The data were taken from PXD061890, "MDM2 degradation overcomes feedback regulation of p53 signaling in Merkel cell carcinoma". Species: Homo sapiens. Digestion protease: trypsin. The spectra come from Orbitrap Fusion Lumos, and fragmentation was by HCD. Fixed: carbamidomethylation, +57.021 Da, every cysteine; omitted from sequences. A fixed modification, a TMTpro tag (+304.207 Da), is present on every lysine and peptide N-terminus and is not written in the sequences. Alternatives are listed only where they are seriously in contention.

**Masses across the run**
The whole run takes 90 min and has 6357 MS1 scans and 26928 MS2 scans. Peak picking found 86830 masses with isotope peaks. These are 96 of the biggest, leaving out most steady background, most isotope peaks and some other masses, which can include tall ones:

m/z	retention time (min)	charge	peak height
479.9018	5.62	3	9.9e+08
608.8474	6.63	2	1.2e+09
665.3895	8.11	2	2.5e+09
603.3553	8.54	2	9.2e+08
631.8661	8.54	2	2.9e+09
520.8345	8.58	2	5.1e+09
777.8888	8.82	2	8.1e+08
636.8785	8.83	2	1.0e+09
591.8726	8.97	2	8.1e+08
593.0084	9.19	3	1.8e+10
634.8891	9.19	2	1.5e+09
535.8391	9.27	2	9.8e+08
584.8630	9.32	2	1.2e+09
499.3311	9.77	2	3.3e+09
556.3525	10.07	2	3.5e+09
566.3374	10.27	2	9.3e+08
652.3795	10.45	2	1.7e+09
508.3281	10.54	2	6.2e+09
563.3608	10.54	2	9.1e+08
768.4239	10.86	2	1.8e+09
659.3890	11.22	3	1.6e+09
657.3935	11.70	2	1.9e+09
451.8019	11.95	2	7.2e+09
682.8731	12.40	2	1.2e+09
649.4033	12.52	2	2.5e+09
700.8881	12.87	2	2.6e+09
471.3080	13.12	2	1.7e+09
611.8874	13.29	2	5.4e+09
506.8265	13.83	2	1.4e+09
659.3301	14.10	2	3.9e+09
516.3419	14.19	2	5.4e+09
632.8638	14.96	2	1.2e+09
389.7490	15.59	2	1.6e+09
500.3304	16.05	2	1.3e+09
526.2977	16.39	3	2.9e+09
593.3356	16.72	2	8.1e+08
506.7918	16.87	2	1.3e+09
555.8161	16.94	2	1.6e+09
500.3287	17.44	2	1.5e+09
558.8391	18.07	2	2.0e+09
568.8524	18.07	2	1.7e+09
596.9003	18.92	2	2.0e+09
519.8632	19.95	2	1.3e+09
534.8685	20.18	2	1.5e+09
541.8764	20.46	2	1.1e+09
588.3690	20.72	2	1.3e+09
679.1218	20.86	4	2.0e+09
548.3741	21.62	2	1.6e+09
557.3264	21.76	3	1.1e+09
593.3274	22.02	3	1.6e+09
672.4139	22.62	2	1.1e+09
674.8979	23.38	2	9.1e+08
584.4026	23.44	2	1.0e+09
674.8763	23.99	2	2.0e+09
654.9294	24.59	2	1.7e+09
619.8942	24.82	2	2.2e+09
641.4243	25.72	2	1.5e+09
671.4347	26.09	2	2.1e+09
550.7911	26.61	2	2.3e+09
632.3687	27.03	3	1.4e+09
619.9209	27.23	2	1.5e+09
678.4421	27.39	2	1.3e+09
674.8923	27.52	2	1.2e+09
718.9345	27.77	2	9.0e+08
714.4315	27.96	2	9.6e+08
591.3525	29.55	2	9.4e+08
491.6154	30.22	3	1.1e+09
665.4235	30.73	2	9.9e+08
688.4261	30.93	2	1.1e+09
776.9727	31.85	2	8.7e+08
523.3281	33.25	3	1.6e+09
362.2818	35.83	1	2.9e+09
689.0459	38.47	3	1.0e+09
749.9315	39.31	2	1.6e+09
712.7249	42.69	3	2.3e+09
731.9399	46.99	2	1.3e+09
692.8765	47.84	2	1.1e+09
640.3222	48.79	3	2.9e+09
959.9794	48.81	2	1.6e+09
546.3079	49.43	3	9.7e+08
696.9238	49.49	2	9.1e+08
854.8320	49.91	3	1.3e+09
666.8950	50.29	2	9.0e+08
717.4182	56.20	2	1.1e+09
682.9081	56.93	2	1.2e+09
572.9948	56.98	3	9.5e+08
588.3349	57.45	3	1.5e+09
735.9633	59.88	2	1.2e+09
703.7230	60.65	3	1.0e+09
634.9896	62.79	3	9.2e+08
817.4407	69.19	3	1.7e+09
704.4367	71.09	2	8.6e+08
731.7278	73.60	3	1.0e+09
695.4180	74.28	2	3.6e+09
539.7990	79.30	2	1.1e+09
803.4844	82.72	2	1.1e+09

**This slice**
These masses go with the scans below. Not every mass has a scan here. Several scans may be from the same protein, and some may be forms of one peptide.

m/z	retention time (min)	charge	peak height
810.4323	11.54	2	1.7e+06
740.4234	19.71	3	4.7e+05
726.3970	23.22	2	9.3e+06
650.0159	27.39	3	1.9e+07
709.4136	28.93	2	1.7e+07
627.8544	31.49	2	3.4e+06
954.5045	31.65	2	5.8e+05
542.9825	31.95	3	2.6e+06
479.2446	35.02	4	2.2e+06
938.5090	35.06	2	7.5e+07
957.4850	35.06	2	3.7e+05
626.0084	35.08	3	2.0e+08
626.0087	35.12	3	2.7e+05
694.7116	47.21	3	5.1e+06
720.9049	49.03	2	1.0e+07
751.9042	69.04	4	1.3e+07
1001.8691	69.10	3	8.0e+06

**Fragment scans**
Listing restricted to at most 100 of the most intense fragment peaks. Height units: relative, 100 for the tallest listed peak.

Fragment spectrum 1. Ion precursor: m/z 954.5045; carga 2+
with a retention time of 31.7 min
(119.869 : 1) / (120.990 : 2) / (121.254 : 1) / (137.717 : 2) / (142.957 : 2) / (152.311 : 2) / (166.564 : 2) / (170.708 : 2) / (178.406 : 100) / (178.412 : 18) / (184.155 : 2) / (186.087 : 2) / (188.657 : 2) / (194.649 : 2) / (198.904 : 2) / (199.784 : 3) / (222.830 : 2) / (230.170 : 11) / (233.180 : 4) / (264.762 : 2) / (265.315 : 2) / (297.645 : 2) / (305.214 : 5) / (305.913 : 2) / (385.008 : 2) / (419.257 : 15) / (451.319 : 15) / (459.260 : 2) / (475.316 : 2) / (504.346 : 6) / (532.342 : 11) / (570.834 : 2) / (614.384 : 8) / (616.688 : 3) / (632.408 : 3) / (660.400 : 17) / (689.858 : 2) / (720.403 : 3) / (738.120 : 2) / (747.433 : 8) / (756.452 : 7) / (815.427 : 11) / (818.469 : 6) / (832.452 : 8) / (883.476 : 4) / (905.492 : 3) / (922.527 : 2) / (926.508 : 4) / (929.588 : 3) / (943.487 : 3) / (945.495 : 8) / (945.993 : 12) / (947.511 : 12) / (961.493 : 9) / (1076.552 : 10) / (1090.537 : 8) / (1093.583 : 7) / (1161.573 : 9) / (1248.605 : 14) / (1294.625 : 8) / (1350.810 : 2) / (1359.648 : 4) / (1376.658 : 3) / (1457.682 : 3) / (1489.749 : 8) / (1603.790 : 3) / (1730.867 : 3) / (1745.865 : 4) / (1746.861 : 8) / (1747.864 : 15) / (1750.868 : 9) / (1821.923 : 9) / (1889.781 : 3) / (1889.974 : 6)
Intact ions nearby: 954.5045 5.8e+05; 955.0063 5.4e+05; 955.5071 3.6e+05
Matched peaks:
b3: 660.40
b1: 419.26
y1: 451.32
y7: 1248.61
b6: 947.51
precursor-17(2+): 945.99
b2: 532.34
y3-17: 815.43
b7: 1076.55
y4: 961.49
y6: 1161.57
precursor-18(2+): 945.50
y2: 614.38
b4: 747.43
b8: 1294.63
y9: 1489.75
y3: 832.45
y5: 1090.54
b5: 818.47
a2: 504.35
tag ion: 305.21
y8-17: 1359.65
a3: 632.41
b9: 1457.68
y8: 1376.66
y4-18: 943.49
Shortlist:
#1 NLQSAEEW[Dioxidation]YK: high, 90%
From: Alpha-internexin (INA, Q16352)

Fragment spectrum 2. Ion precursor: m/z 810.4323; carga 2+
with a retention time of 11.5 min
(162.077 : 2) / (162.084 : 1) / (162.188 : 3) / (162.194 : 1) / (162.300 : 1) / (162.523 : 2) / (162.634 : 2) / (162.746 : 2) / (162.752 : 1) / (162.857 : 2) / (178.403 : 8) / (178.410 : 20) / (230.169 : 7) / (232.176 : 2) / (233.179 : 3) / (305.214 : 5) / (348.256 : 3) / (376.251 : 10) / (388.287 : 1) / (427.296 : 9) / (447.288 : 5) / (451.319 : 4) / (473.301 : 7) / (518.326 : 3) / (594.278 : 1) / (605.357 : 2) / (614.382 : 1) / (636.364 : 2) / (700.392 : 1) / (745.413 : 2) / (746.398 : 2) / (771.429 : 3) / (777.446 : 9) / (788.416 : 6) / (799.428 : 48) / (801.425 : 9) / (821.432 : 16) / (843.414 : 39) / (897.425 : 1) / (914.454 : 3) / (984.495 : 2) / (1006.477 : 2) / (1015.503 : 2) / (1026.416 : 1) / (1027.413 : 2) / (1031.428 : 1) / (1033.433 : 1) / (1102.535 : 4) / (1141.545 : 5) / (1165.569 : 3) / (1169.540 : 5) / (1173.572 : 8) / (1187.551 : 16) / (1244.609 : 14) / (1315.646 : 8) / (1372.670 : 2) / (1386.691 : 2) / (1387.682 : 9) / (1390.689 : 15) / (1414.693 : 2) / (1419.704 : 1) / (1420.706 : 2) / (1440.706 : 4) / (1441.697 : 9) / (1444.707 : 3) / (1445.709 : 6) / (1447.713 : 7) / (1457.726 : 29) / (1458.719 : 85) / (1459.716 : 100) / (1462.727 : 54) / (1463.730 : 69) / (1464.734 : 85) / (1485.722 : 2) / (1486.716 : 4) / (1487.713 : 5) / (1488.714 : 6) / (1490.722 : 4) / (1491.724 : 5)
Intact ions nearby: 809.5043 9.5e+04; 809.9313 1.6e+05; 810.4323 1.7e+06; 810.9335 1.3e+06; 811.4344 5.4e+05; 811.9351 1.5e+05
Matched peaks:
b6: 843.41
y8: 1244.61
b1: 376.25
y3: 777.45
precursor-18(2+): 801.43
y7: 1173.57
b2: 447.29
tag ion: 305.21
a8: 1141.55
b8: 1169.54
y6: 1102.54
y1: 451.32
b3: 518.33
a1: 348.26
y4: 914.45
b7: 1006.48
y5: 1015.50
b4: 605.36
y2: 614.38
y4-17: 897.43
Shortlist:
#1 AAASTDYYK, carrying a sodium ion in place of a proton (+21.982 Da) at an undetermined site: low, 40%
From: Pyruvate dehydrogenase E1 component subunit alpha, somatic form, mitochondrial (PDHA1, P08559), if the peptide is right

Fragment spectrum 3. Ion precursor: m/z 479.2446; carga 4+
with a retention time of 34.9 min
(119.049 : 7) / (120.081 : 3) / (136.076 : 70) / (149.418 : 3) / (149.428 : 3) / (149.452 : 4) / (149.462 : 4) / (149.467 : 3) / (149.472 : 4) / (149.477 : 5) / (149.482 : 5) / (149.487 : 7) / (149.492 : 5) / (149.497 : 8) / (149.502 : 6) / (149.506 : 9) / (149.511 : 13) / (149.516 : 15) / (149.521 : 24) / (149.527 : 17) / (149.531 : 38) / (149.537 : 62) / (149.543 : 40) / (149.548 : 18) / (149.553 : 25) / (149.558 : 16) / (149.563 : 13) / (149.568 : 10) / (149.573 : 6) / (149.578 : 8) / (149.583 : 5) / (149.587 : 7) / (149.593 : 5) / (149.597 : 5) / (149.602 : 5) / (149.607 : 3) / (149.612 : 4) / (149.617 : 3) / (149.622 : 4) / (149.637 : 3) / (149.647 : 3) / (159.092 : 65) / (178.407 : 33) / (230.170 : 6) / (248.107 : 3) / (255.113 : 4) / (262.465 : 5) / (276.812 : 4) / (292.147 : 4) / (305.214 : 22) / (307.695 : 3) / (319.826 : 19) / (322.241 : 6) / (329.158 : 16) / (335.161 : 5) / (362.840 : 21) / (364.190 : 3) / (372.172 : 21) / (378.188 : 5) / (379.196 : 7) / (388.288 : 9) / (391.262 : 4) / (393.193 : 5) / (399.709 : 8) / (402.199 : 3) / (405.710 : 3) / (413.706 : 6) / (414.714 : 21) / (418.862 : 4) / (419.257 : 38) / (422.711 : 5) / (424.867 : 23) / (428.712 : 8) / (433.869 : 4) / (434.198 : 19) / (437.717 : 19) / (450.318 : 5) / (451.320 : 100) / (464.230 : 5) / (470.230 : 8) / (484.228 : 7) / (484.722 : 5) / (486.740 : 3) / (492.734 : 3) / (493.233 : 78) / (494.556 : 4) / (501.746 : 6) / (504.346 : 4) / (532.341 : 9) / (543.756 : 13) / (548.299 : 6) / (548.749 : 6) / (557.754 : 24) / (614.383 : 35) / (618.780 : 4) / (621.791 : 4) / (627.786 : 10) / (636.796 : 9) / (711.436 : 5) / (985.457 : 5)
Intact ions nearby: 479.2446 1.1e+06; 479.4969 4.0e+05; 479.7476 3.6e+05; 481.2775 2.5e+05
Against scan 1, the neutral mass is about 5.95 Da heavier. Shared peaks include that scan's b1, b2, y1 and y2.
Matched peaks:
y1: 451.32
imm(Y): 136.08
imm(W): 159.09
b1: 419.26
y2: 614.38
tag ion: 305.21
y7(2+): 627.79
b2: 532.34
y5(2+): 548.75
b6: 985.46
a1: 391.26
a2: 504.35
y7-18(2+): 618.78
y2(2+): 307.70
Shortlist:
#1 NLQSAEEWYK with a calcium ion in place of two protons (+37.947 Da) (unlocalised): high, 90%
From: Alpha-internexin (INA, Q16352)

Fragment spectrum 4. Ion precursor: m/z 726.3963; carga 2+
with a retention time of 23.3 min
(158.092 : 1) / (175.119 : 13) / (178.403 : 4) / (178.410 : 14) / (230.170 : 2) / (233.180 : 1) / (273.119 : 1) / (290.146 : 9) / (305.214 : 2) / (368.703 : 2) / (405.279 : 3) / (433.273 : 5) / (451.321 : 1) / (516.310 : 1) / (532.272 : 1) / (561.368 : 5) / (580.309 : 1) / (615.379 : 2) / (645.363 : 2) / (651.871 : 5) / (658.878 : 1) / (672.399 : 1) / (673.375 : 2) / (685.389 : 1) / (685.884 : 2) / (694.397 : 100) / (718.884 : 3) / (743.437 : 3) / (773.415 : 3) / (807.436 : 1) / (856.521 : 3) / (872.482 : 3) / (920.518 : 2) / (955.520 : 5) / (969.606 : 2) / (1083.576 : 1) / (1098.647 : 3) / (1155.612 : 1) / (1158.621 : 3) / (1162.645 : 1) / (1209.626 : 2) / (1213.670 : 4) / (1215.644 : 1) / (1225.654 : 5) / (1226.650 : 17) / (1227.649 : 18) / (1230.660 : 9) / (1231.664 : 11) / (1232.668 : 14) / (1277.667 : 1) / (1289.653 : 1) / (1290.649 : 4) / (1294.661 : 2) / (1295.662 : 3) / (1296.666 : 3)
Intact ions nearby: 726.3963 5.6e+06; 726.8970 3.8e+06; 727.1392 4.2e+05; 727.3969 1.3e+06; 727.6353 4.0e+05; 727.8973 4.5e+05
Matched peaks:
precursor-64(2+): 694.40
y1: 175.12
y2: 290.15
y9-64: 955.52
b1: 433.27
b9-64: 1213.67
b6-64: 856.52
a1: 405.28
y7: 773.42
y8: 872.48
b8-64: 1098.65
b5-64: 743.44
b7-64: 969.61
b3-64: 615.38
y5: 645.36
b6: 920.52
tag ion: 305.21
b5: 807.44
y2-17: 273.12
b8: 1162.65
b2-64: 516.31
b2: 580.31
b9: 1277.67
b4-64: 672.40
y1-17: 158.09
y4: 532.27
Shortlist:
#1 QM[Oxidation]VGALLEDR: very high, 99%
From: ER membrane protein complex subunit 9 (EMC9, Q9Y3B6)

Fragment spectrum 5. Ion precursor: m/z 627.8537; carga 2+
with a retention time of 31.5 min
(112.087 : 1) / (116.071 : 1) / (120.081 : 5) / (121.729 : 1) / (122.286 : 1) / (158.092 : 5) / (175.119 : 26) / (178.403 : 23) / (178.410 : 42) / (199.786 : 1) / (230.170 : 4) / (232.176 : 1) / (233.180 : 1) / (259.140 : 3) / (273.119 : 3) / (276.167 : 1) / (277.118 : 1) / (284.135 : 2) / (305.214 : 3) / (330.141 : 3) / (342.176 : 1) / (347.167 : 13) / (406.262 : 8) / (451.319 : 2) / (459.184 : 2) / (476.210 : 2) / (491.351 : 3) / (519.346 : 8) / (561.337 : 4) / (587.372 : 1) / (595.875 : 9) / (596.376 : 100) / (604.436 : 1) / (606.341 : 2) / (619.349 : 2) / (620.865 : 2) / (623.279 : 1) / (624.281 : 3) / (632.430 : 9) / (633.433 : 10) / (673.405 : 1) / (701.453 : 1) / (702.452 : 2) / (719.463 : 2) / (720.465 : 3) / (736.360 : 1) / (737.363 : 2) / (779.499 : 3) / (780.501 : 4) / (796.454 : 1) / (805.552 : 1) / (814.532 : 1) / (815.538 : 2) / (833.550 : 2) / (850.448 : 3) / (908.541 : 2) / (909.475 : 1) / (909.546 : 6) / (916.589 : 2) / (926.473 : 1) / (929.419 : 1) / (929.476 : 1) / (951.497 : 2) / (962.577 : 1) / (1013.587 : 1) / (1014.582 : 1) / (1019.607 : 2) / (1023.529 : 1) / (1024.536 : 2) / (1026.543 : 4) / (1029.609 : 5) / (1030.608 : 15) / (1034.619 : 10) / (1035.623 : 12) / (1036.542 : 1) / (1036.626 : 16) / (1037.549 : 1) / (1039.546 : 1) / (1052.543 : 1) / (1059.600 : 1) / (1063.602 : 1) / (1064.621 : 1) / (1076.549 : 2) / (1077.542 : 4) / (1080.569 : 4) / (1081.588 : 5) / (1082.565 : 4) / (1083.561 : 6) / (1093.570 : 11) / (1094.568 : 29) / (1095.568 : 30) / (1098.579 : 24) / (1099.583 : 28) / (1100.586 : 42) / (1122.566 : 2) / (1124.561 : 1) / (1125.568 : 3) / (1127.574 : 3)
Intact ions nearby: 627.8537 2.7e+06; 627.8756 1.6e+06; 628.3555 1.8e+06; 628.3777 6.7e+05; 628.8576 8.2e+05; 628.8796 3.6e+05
Matched peaks:
y1: 175.12
y3: 347.17
b3: 632.43
b2: 519.35
b1: 406.26
y1-17: 158.09
imm(F): 120.08
y3-17: 330.14
a2: 491.35
b4: 779.50
y2-17: 273.12
tag ion: 305.21
b5: 908.54
y4-17: 459.18
y4: 476.21
a3: 604.44
y5: 623.28
imm(R-17): 112.09
y6: 736.36
Shortlist:
#1 TLLFEGDR: very high, 99%
From: Alkyldihydroxyacetonephosphate synthase, peroxisomal (AGPS, O00116)

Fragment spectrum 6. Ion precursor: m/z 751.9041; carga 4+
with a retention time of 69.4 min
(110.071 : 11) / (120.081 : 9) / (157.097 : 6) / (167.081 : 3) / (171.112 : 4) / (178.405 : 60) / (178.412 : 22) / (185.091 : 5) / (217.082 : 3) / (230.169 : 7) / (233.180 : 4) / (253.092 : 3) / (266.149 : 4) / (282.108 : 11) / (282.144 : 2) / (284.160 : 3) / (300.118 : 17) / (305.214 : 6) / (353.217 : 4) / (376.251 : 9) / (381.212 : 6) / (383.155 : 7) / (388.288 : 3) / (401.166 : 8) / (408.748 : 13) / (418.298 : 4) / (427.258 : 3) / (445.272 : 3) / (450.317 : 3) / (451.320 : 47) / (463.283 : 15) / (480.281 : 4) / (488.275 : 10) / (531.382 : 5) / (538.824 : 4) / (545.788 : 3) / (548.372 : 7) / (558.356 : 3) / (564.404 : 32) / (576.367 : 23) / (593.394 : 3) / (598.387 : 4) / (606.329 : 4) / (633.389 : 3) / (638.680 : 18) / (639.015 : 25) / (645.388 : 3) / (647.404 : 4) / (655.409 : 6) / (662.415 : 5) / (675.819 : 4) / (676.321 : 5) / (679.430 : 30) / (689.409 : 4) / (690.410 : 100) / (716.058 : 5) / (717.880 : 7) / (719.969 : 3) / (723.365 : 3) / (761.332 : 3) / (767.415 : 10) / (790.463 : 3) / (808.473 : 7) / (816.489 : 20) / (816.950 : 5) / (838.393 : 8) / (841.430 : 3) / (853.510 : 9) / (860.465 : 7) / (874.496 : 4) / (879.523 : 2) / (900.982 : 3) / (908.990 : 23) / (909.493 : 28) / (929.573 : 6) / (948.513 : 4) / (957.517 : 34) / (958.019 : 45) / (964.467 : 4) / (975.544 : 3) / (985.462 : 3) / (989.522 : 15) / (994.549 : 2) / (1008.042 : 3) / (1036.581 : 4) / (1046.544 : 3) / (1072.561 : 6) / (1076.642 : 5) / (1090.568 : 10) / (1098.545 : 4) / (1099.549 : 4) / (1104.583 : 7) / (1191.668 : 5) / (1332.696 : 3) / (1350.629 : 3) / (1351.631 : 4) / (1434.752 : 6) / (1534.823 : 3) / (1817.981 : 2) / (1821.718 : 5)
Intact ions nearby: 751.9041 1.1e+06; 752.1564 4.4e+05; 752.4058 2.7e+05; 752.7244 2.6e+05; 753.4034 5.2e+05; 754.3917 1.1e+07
Matched peaks:
b4: 690.41
y1: 451.32
y14(2+)+i: 958.02
y14(2+): 957.52
y2: 564.40
y3: 679.43
y13(2+)+i: 909.49
y14(3+)+i: 639.02
b3: 576.37
y13(2+): 908.99
y4: 816.49
y14(3+): 638.68
internal PSD: 300.12
b2: 463.28
b7: 989.52
y4(2+): 408.75
imm(H): 110.07
internal PSD-18: 282.11
b8: 1090.57
y10(2+): 767.42
b1: 376.25
imm(F): 120.08
internal PSDT: 401.17
y9(2+): 717.88
a3: 548.37
y12(2+): 860.47
internal PPSV: 381.21
y9: 1434.75
tag ion: 305.21
internal PS-28: 157.10
b8-18: 1072.56
y5: 929.57
internal PS: 185.09
a4: 662.42
y6: 1076.64
y7: 1191.67
y11(2+): 816.95
y14-18(2+): 948.51
internal PPSVV: 480.28
internal PSV-18: 266.15
y13(3+): 606.33
b6: 874.50
y6(2+): 538.82
b3-18: 558.36
internal PSV: 284.16
b2-18: 445.27
internal HD: 253.09
internal DT: 217.08
y15(2+): 1008.04
internal PS-18: 167.08
internal PPS: 282.14
Shortlist:
#1 ASLNPSDTPPSVVNEDFLHDLK at M+1: very high, 99%
From: Alkyldihydroxyacetonephosphate synthase, peroxisomal (AGPS, O00116)

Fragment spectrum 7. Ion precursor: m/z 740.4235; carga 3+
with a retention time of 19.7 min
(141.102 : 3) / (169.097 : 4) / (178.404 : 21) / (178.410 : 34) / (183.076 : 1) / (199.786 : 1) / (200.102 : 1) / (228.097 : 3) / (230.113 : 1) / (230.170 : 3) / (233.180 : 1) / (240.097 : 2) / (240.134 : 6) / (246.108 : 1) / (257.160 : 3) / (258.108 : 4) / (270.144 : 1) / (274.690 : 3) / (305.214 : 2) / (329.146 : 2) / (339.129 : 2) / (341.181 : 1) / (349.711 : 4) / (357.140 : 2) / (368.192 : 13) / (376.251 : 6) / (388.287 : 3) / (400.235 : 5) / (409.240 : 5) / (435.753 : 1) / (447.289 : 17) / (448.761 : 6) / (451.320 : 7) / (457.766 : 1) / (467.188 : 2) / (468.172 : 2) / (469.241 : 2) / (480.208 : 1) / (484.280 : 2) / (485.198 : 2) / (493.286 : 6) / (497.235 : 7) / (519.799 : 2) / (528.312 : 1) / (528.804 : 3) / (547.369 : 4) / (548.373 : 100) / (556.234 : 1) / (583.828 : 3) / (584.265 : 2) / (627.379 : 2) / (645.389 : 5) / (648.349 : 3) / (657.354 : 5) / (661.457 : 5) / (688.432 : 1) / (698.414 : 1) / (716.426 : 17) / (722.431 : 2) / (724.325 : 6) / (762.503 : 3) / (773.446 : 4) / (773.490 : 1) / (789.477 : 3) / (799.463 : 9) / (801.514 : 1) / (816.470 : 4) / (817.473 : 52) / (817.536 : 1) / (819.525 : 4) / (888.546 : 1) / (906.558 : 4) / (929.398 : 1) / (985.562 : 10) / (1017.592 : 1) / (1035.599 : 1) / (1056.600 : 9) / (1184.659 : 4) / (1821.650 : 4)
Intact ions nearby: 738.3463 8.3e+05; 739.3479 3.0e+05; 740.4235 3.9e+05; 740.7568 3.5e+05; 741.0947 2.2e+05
Matched peaks:
y2: 548.37
b6: 817.47
b2: 447.29
b5: 716.43
internal PAAQ: 368.19
b8: 985.56
b6-18: 799.46
b9: 1056.60
y1: 451.32
internal PAAQE: 497.24
internal PAA: 240.13
b1: 376.25
b4: 645.39
y3: 661.46
internal AP: 169.10
internal QE: 258.11
y5: 819.53
b10: 1184.66
y6: 906.56
internal AP-28: 141.10
a6: 789.48
y2(2+): 274.69
y4: 762.50
internal SGT-18: 228.10
tag ion: 305.21
b4-18: 627.38
internal PAAQES: 584.27
internal AQE: 329.15
internal QE-18: 240.10
internal AQ: 200.10
y7: 1035.60
internal APTA: 341.18
y6-18: 888.55
internal APT: 270.14
internal QE-28: 230.11
y5-18: 801.51
a5: 688.43
internal SGT: 246.11
b5-18: 698.41
y7-18: 1017.59
Shortlist:
#1 AAPTATPAAQESGTIPK: very high, 99%
From: Alkyldihydroxyacetonephosphate synthase, peroxisomal (AGPS, O00116)

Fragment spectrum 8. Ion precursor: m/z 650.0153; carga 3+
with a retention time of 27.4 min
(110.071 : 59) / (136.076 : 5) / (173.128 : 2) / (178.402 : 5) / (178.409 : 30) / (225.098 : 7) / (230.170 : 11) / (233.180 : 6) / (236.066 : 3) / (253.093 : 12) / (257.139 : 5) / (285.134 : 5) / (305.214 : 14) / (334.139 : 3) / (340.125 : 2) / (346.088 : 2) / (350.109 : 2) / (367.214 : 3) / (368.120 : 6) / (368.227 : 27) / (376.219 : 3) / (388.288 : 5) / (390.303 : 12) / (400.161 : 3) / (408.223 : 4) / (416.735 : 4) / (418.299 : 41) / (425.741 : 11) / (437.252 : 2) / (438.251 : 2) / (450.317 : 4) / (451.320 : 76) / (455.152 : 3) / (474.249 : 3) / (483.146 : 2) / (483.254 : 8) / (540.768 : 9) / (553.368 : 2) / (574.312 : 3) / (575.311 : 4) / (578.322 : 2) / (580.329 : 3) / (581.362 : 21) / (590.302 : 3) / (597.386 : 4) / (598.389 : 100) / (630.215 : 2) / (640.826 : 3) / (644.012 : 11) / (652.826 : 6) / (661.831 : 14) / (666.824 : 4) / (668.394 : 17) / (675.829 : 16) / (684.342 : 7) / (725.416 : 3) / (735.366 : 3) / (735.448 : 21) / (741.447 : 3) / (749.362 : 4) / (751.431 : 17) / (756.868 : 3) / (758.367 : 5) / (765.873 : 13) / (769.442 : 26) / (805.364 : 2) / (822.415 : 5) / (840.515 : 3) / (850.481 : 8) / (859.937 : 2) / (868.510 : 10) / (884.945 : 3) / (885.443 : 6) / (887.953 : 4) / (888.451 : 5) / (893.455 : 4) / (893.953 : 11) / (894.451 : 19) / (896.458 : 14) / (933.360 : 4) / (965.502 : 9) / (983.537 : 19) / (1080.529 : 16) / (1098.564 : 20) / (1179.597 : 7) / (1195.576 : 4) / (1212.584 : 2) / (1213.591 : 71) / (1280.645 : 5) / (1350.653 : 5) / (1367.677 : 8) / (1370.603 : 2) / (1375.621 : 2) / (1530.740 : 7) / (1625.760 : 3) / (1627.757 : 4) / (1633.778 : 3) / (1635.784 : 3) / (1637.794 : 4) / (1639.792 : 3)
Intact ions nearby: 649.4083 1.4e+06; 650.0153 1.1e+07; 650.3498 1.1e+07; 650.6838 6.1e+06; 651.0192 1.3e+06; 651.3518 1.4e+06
Matched peaks:
y2: 598.39
y1: 451.32
b8: 1213.59
imm(H): 110.07
b1: 418.30
y3(2+): 368.23
b4: 769.44
y3: 735.45
b2: 581.36
b7: 1098.56
b6: 983.54
b3: 668.39
b4-18: 751.43
b9(2+): 675.83
y6: 1080.53
tag ion: 305.21
y10(2+): 765.87
internal DH: 253.09
a1: 390.30
y4(2+): 425.74
precursor-18(3+): 644.01
b5: 868.51
y5: 965.50
y6(2+): 540.77
y4: 850.48
y5(2+): 483.25
y9: 1367.68
y9(2+): 684.34
y10: 1530.74
internal DH-28: 225.10
y7: 1179.60
internal DDH: 368.12
imm(Y): 136.08
b9: 1350.65
internal HF: 285.13
y8: 1280.65
internal HF-28: 257.14
b9-18(2+): 666.82
b10(2+): 749.36
b8-18: 1195.58
y4-18(2+): 416.74
y10-18(2+): 756.87
y8(2+): 640.83
internal DHF: 400.16
a5: 840.52
y7(2+): 590.30
a4: 741.45
y5-18(2+): 474.25
internal DDD: 346.09
a2: 553.37
internal DDDH: 483.15
Shortlist:
#1 IYSTVDDDHFK: very high, 99%
From: Replication protein A 32 kDa subunit (RPA2, P15927)

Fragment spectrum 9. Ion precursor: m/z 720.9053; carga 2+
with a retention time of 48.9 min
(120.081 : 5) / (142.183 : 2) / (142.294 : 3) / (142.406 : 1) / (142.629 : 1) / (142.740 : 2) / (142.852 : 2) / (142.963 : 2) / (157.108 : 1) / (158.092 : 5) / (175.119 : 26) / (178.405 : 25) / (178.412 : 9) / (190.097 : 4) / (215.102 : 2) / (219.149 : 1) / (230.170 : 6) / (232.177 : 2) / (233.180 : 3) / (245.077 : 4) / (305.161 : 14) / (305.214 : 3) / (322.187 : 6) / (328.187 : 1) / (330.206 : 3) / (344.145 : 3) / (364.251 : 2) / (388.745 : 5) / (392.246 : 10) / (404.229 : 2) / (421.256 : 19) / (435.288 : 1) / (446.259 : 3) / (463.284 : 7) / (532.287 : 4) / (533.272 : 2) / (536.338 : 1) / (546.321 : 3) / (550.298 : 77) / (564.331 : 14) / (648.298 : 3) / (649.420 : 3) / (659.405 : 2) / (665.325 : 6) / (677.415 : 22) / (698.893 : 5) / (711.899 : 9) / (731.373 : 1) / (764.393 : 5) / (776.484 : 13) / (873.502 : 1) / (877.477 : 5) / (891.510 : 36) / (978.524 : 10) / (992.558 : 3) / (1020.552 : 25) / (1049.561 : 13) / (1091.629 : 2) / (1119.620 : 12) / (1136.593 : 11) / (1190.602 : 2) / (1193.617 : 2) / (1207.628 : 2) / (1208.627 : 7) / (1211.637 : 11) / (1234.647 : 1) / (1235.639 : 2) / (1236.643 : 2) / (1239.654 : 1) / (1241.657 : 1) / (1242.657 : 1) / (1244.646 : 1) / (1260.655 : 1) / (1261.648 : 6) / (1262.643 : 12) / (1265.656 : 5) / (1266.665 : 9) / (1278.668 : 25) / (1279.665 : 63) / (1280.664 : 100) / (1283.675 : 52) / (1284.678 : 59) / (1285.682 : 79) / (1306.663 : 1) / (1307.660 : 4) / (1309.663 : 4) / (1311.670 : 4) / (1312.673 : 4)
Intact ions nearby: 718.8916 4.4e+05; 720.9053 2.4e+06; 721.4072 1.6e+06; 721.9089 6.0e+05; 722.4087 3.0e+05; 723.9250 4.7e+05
Matched peaks:
y4: 550.30
b6: 891.51
y1: 175.12
b7: 1020.55
b4: 677.42
y3: 421.26
b3: 564.33
y2-17: 305.16
y9: 1049.56
b5: 776.48
b8: 1119.62
b1: 392.25
y8: 978.52
precursor-18(2+): 711.90
b2: 463.28
y5: 665.33
y2: 322.19
y7: 877.48
imm(F): 120.08
y6: 764.39
y1-17: 158.09
y4-18: 532.29
tag ion: 305.21
b3-18: 546.32
a7: 992.56
internal VDE: 344.15
y5-17: 648.30
a4: 649.42
b4-18: 659.41
a8: 1091.63
a1: 364.25
y3-17: 404.23
y4-17: 533.27
y1-18: 157.11
internal LVD: 328.19
a2: 435.29
a3: 536.34
b6-18: 873.50
Shortlist:
#1 SATLVDEVFR: very high, 99%
From: Replication protein A 32 kDa subunit (RPA2, P15927)

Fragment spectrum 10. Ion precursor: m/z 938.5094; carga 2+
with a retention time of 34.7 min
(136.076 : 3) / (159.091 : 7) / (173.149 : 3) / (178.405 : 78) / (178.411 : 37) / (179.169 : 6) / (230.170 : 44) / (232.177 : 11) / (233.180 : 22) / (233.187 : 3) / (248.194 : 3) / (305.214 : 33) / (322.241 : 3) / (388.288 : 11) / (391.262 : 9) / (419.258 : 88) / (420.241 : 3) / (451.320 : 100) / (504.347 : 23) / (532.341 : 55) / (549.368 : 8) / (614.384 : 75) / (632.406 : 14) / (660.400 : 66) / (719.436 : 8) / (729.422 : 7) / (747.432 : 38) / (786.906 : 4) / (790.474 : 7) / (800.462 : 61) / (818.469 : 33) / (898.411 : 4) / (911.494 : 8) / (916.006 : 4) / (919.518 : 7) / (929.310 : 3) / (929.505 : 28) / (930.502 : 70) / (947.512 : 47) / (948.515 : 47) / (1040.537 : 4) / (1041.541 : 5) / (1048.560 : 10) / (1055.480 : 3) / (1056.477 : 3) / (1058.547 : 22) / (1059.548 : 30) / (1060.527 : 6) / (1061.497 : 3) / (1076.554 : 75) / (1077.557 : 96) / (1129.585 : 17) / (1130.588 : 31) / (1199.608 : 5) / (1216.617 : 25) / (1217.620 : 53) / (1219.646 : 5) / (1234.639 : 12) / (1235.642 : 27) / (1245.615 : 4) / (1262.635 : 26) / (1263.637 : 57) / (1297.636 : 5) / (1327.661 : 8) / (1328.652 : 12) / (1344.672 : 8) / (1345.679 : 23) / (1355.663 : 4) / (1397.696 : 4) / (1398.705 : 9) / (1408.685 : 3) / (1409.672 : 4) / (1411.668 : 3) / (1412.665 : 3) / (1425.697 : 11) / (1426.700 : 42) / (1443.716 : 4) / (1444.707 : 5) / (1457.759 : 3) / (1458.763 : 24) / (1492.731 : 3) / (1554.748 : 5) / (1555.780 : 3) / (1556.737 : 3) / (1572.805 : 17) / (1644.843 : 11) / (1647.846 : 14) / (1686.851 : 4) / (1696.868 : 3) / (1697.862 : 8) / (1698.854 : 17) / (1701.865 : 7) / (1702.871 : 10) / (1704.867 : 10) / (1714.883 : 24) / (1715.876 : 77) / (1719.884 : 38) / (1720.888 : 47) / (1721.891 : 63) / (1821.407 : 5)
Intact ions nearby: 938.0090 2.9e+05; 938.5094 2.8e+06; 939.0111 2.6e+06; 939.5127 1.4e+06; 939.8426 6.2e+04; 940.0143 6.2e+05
Compared with scan 1, the neutral mass is about 31.99 Da lighter. Shared peaks include that scan's b2, b3, b4, b5, b6, b7, y1 and y2. Shifted by that mass: scan 1's b8 to 1262.64, b9 to 1425.70, y3 to 800.46, y4 to 929.51, y5 to 1058.55.
Matched peaks:
y1: 451.32
b7+i: 1077.56
b1: 419.26
y2: 614.38
b7: 1076.55
b3: 660.40
y3: 800.46
b2: 532.34
b6+i: 948.52
b6: 947.51
b4: 747.43
b5: 818.47
tag ion: 305.21
y4: 929.51
b8: 1262.64
y7: 1216.62
a2: 504.35
y5: 1058.55
y6: 1129.59
a3: 632.41
a8: 1234.64
b9: 1425.70
a7: 1048.56
a1: 391.26
y8: 1344.67
y4-18: 911.49
a4: 719.44
a6: 919.52
b4-18: 729.42
imm(W): 159.09
a5: 790.47
y5-18+i: 1041.54
b8-17: 1245.62
y5-18: 1040.54
a9: 1397.70
y9: 1457.76
imm(Y): 136.08
Shortlist:
#1 NLQSAEEWYK: very high, 99%
From: Alpha-internexin (INA, Q16352)

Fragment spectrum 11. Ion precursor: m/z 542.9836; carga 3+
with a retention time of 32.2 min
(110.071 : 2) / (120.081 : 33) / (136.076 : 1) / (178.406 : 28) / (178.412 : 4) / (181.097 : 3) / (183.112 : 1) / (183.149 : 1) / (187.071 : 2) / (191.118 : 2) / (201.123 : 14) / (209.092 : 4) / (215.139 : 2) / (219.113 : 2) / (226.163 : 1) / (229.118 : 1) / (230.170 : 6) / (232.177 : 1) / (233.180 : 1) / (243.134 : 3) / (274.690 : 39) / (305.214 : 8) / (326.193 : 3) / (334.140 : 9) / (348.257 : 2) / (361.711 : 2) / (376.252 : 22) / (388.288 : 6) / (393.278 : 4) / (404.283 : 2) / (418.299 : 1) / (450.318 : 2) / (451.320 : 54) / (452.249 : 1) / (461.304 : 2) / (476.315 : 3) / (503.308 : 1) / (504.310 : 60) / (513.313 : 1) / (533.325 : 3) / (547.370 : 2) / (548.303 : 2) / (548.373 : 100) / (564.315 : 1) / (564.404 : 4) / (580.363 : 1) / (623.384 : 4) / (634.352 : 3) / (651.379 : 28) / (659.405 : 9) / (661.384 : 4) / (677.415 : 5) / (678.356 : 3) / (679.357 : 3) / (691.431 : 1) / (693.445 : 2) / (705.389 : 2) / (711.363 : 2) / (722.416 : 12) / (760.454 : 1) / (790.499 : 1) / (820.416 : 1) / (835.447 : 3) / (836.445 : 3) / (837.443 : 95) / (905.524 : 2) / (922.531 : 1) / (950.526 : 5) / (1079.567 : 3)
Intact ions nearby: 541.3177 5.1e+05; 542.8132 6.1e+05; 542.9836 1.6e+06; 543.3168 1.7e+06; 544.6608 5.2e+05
Matched peaks:
y2: 548.37
b5: 837.44
b2: 504.31
y1: 451.32
y2(2+): 274.69
imm(F): 120.08
b3: 651.38
b1: 376.25
internal DI-28: 201.12
b4: 722.42
y3-18: 659.41
internal FAD: 334.14
tag ion: 305.21
y3: 677.42
b6: 950.53
a3: 623.38
b7: 1079.57
y6(3+): 326.19
internal IE: 243.13
a2: 476.32
b3-17: 634.35
internal IE-28: 215.14
b4-17: 705.39
internal FA-28: 191.12
a1: 348.26
internal AD: 187.07
internal FA: 219.11
y5: 905.52
internal DI: 229.12
b5-17: 820.42
y1(2+): 226.16
a6: 922.53
y4: 790.50
Shortlist:
#1 AQFADIEPK: very high, 99%
From: Egl nine homolog 1 (EGLN1, Q9GZT9)

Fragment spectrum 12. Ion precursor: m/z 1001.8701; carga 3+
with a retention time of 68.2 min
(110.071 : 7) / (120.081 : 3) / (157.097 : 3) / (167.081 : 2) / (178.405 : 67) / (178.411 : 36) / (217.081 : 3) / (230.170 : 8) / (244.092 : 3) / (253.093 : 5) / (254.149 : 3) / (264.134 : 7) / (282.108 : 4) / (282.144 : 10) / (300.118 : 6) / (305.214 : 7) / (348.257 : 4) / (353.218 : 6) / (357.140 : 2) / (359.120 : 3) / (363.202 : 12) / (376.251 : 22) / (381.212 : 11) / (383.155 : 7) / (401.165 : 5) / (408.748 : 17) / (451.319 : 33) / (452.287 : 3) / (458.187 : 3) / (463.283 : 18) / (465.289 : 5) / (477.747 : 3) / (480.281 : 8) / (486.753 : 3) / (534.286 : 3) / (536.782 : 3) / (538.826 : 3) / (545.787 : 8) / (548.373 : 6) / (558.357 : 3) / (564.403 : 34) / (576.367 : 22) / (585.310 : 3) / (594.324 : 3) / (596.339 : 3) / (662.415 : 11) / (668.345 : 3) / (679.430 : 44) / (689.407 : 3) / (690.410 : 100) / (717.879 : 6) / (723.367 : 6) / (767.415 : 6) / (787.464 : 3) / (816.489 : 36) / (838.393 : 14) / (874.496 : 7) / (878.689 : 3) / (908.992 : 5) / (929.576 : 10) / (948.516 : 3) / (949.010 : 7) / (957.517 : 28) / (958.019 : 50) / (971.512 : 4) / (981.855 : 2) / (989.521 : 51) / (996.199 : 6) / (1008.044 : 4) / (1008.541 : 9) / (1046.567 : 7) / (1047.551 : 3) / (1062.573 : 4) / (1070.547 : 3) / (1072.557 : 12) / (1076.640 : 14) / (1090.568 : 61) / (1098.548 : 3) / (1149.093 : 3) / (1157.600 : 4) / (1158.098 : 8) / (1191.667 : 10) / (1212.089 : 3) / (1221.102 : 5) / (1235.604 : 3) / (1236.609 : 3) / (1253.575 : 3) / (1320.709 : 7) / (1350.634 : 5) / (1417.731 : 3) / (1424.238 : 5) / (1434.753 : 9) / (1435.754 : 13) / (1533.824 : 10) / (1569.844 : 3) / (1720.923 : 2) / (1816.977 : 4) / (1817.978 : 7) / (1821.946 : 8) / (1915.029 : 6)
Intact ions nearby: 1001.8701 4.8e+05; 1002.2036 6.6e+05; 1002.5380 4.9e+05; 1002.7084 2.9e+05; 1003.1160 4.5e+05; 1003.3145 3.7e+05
Matched peaks:
b4: 690.41
b8: 1090.57
b7: 989.52
y14(2+)+i: 958.02
y3: 679.43
y4: 816.49
y2: 564.40
y1: 451.32
y14(2+): 957.52
b3: 576.37
b1: 376.25
b2: 463.28
y4(2+): 408.75
y6: 1076.64
y9+i: 1435.75
b8-18: 1072.56
internal PPSV: 381.21
a4: 662.42
y5: 929.58
y7: 1191.67
internal PPS: 282.14
y10: 1533.82
y9: 1434.75
y15(2+)+i: 1008.54
internal PPSVV: 480.28
y18(2+)+i: 1158.10
y8: 1320.71
y13+i: 1817.98
imm(H): 110.07
b6: 874.50
y14-17(2+): 949.01
internal PPS-18: 264.13
tag ion: 305.21
precursor-17(3+): 996.20
a3: 548.37
y9(2+): 717.88
internal PSD: 300.12
y10(2+): 767.42
y13(2+): 908.99
y5(2+): 465.29
internal PSDT: 401.17
internal HD: 253.09
a1: 348.26
y13: 1816.98
internal PSD-18: 282.11
y15(2+): 1008.04
a8: 1062.57
y18(2+): 1157.60
b7-18: 971.51
y14-18(2+): 948.52
y7(2+): 596.34
internal PPSVVN: 594.32
internal NE: 244.09
b3-18: 558.36
b20-17(2+): 1212.09
y6(2+): 538.83
imm(F): 120.08
internal NED: 359.12
b5: 787.46
y9-17: 1417.73
b13: 1569.84
internal VNED: 458.19
y18-17(2+): 1149.09
internal DT: 217.08
Shortlist:
#1 ASLNPSDTPPSVVNEDFLHDLK: very high, 99%
From: Alkyldihydroxyacetonephosphate synthase, peroxisomal (AGPS, O00116)

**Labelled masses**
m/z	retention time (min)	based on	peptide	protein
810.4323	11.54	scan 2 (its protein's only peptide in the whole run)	AAASTDYYK and a sodium ion in place of a proton (+21.982 Da), position not fixed by the fragments (only a guess)	PDHA1, if the peptide is right (rests on one peptide)
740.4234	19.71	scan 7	AAPTATPAAQESGTIPK	AGPS
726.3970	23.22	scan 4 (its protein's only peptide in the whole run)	QM[Oxidation]VGALLEDR	EMC9 (rests on one peptide)
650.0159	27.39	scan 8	IYSTVDDDHFK	RPA2
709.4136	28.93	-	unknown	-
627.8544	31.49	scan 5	TLLFEGDR	AGPS
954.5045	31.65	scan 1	NLQSAEEW[Dioxidation]YK	INA
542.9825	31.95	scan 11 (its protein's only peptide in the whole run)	AQFADIEPK	EGLN1 (rests on one peptide)
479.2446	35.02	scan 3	NLQSAEEWYK, carrying a calcium ion in place of two protons (+37.947 Da) at an undetermined site	INA
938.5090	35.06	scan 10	NLQSAEEWYK	INA
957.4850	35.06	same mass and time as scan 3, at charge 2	NLQSAEEWYK and a calcium ion in place of two protons (+37.947 Da), position not fixed by the fragments	INA
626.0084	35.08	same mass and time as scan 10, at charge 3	NLQSAEEWYK	INA
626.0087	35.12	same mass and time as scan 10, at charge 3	NLQSAEEWYK	INA
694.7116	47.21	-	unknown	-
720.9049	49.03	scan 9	SATLVDEVFR	RPA2
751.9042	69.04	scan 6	ASLNPSDTPPSVVNEDFLHDLK at M+1	AGPS
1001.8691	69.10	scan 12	ASLNPSDTPPSVVNEDFLHDLK	AGPS

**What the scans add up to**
- Scans 5, 6, 7 and 12: 3 peptides of Alkyldihydroxyacetonephosphate synthase, peroxisomal (AGPS, O00116). These scans cover residues 69-85, 148-169 and 467-474 of its 658 residues.
- Scans 8 and 9: 2 peptides of Replication protein A 32 kDa subunit (RPA2, P15927). These scans cover residues 56-65 and 255-265 of its 270 residues.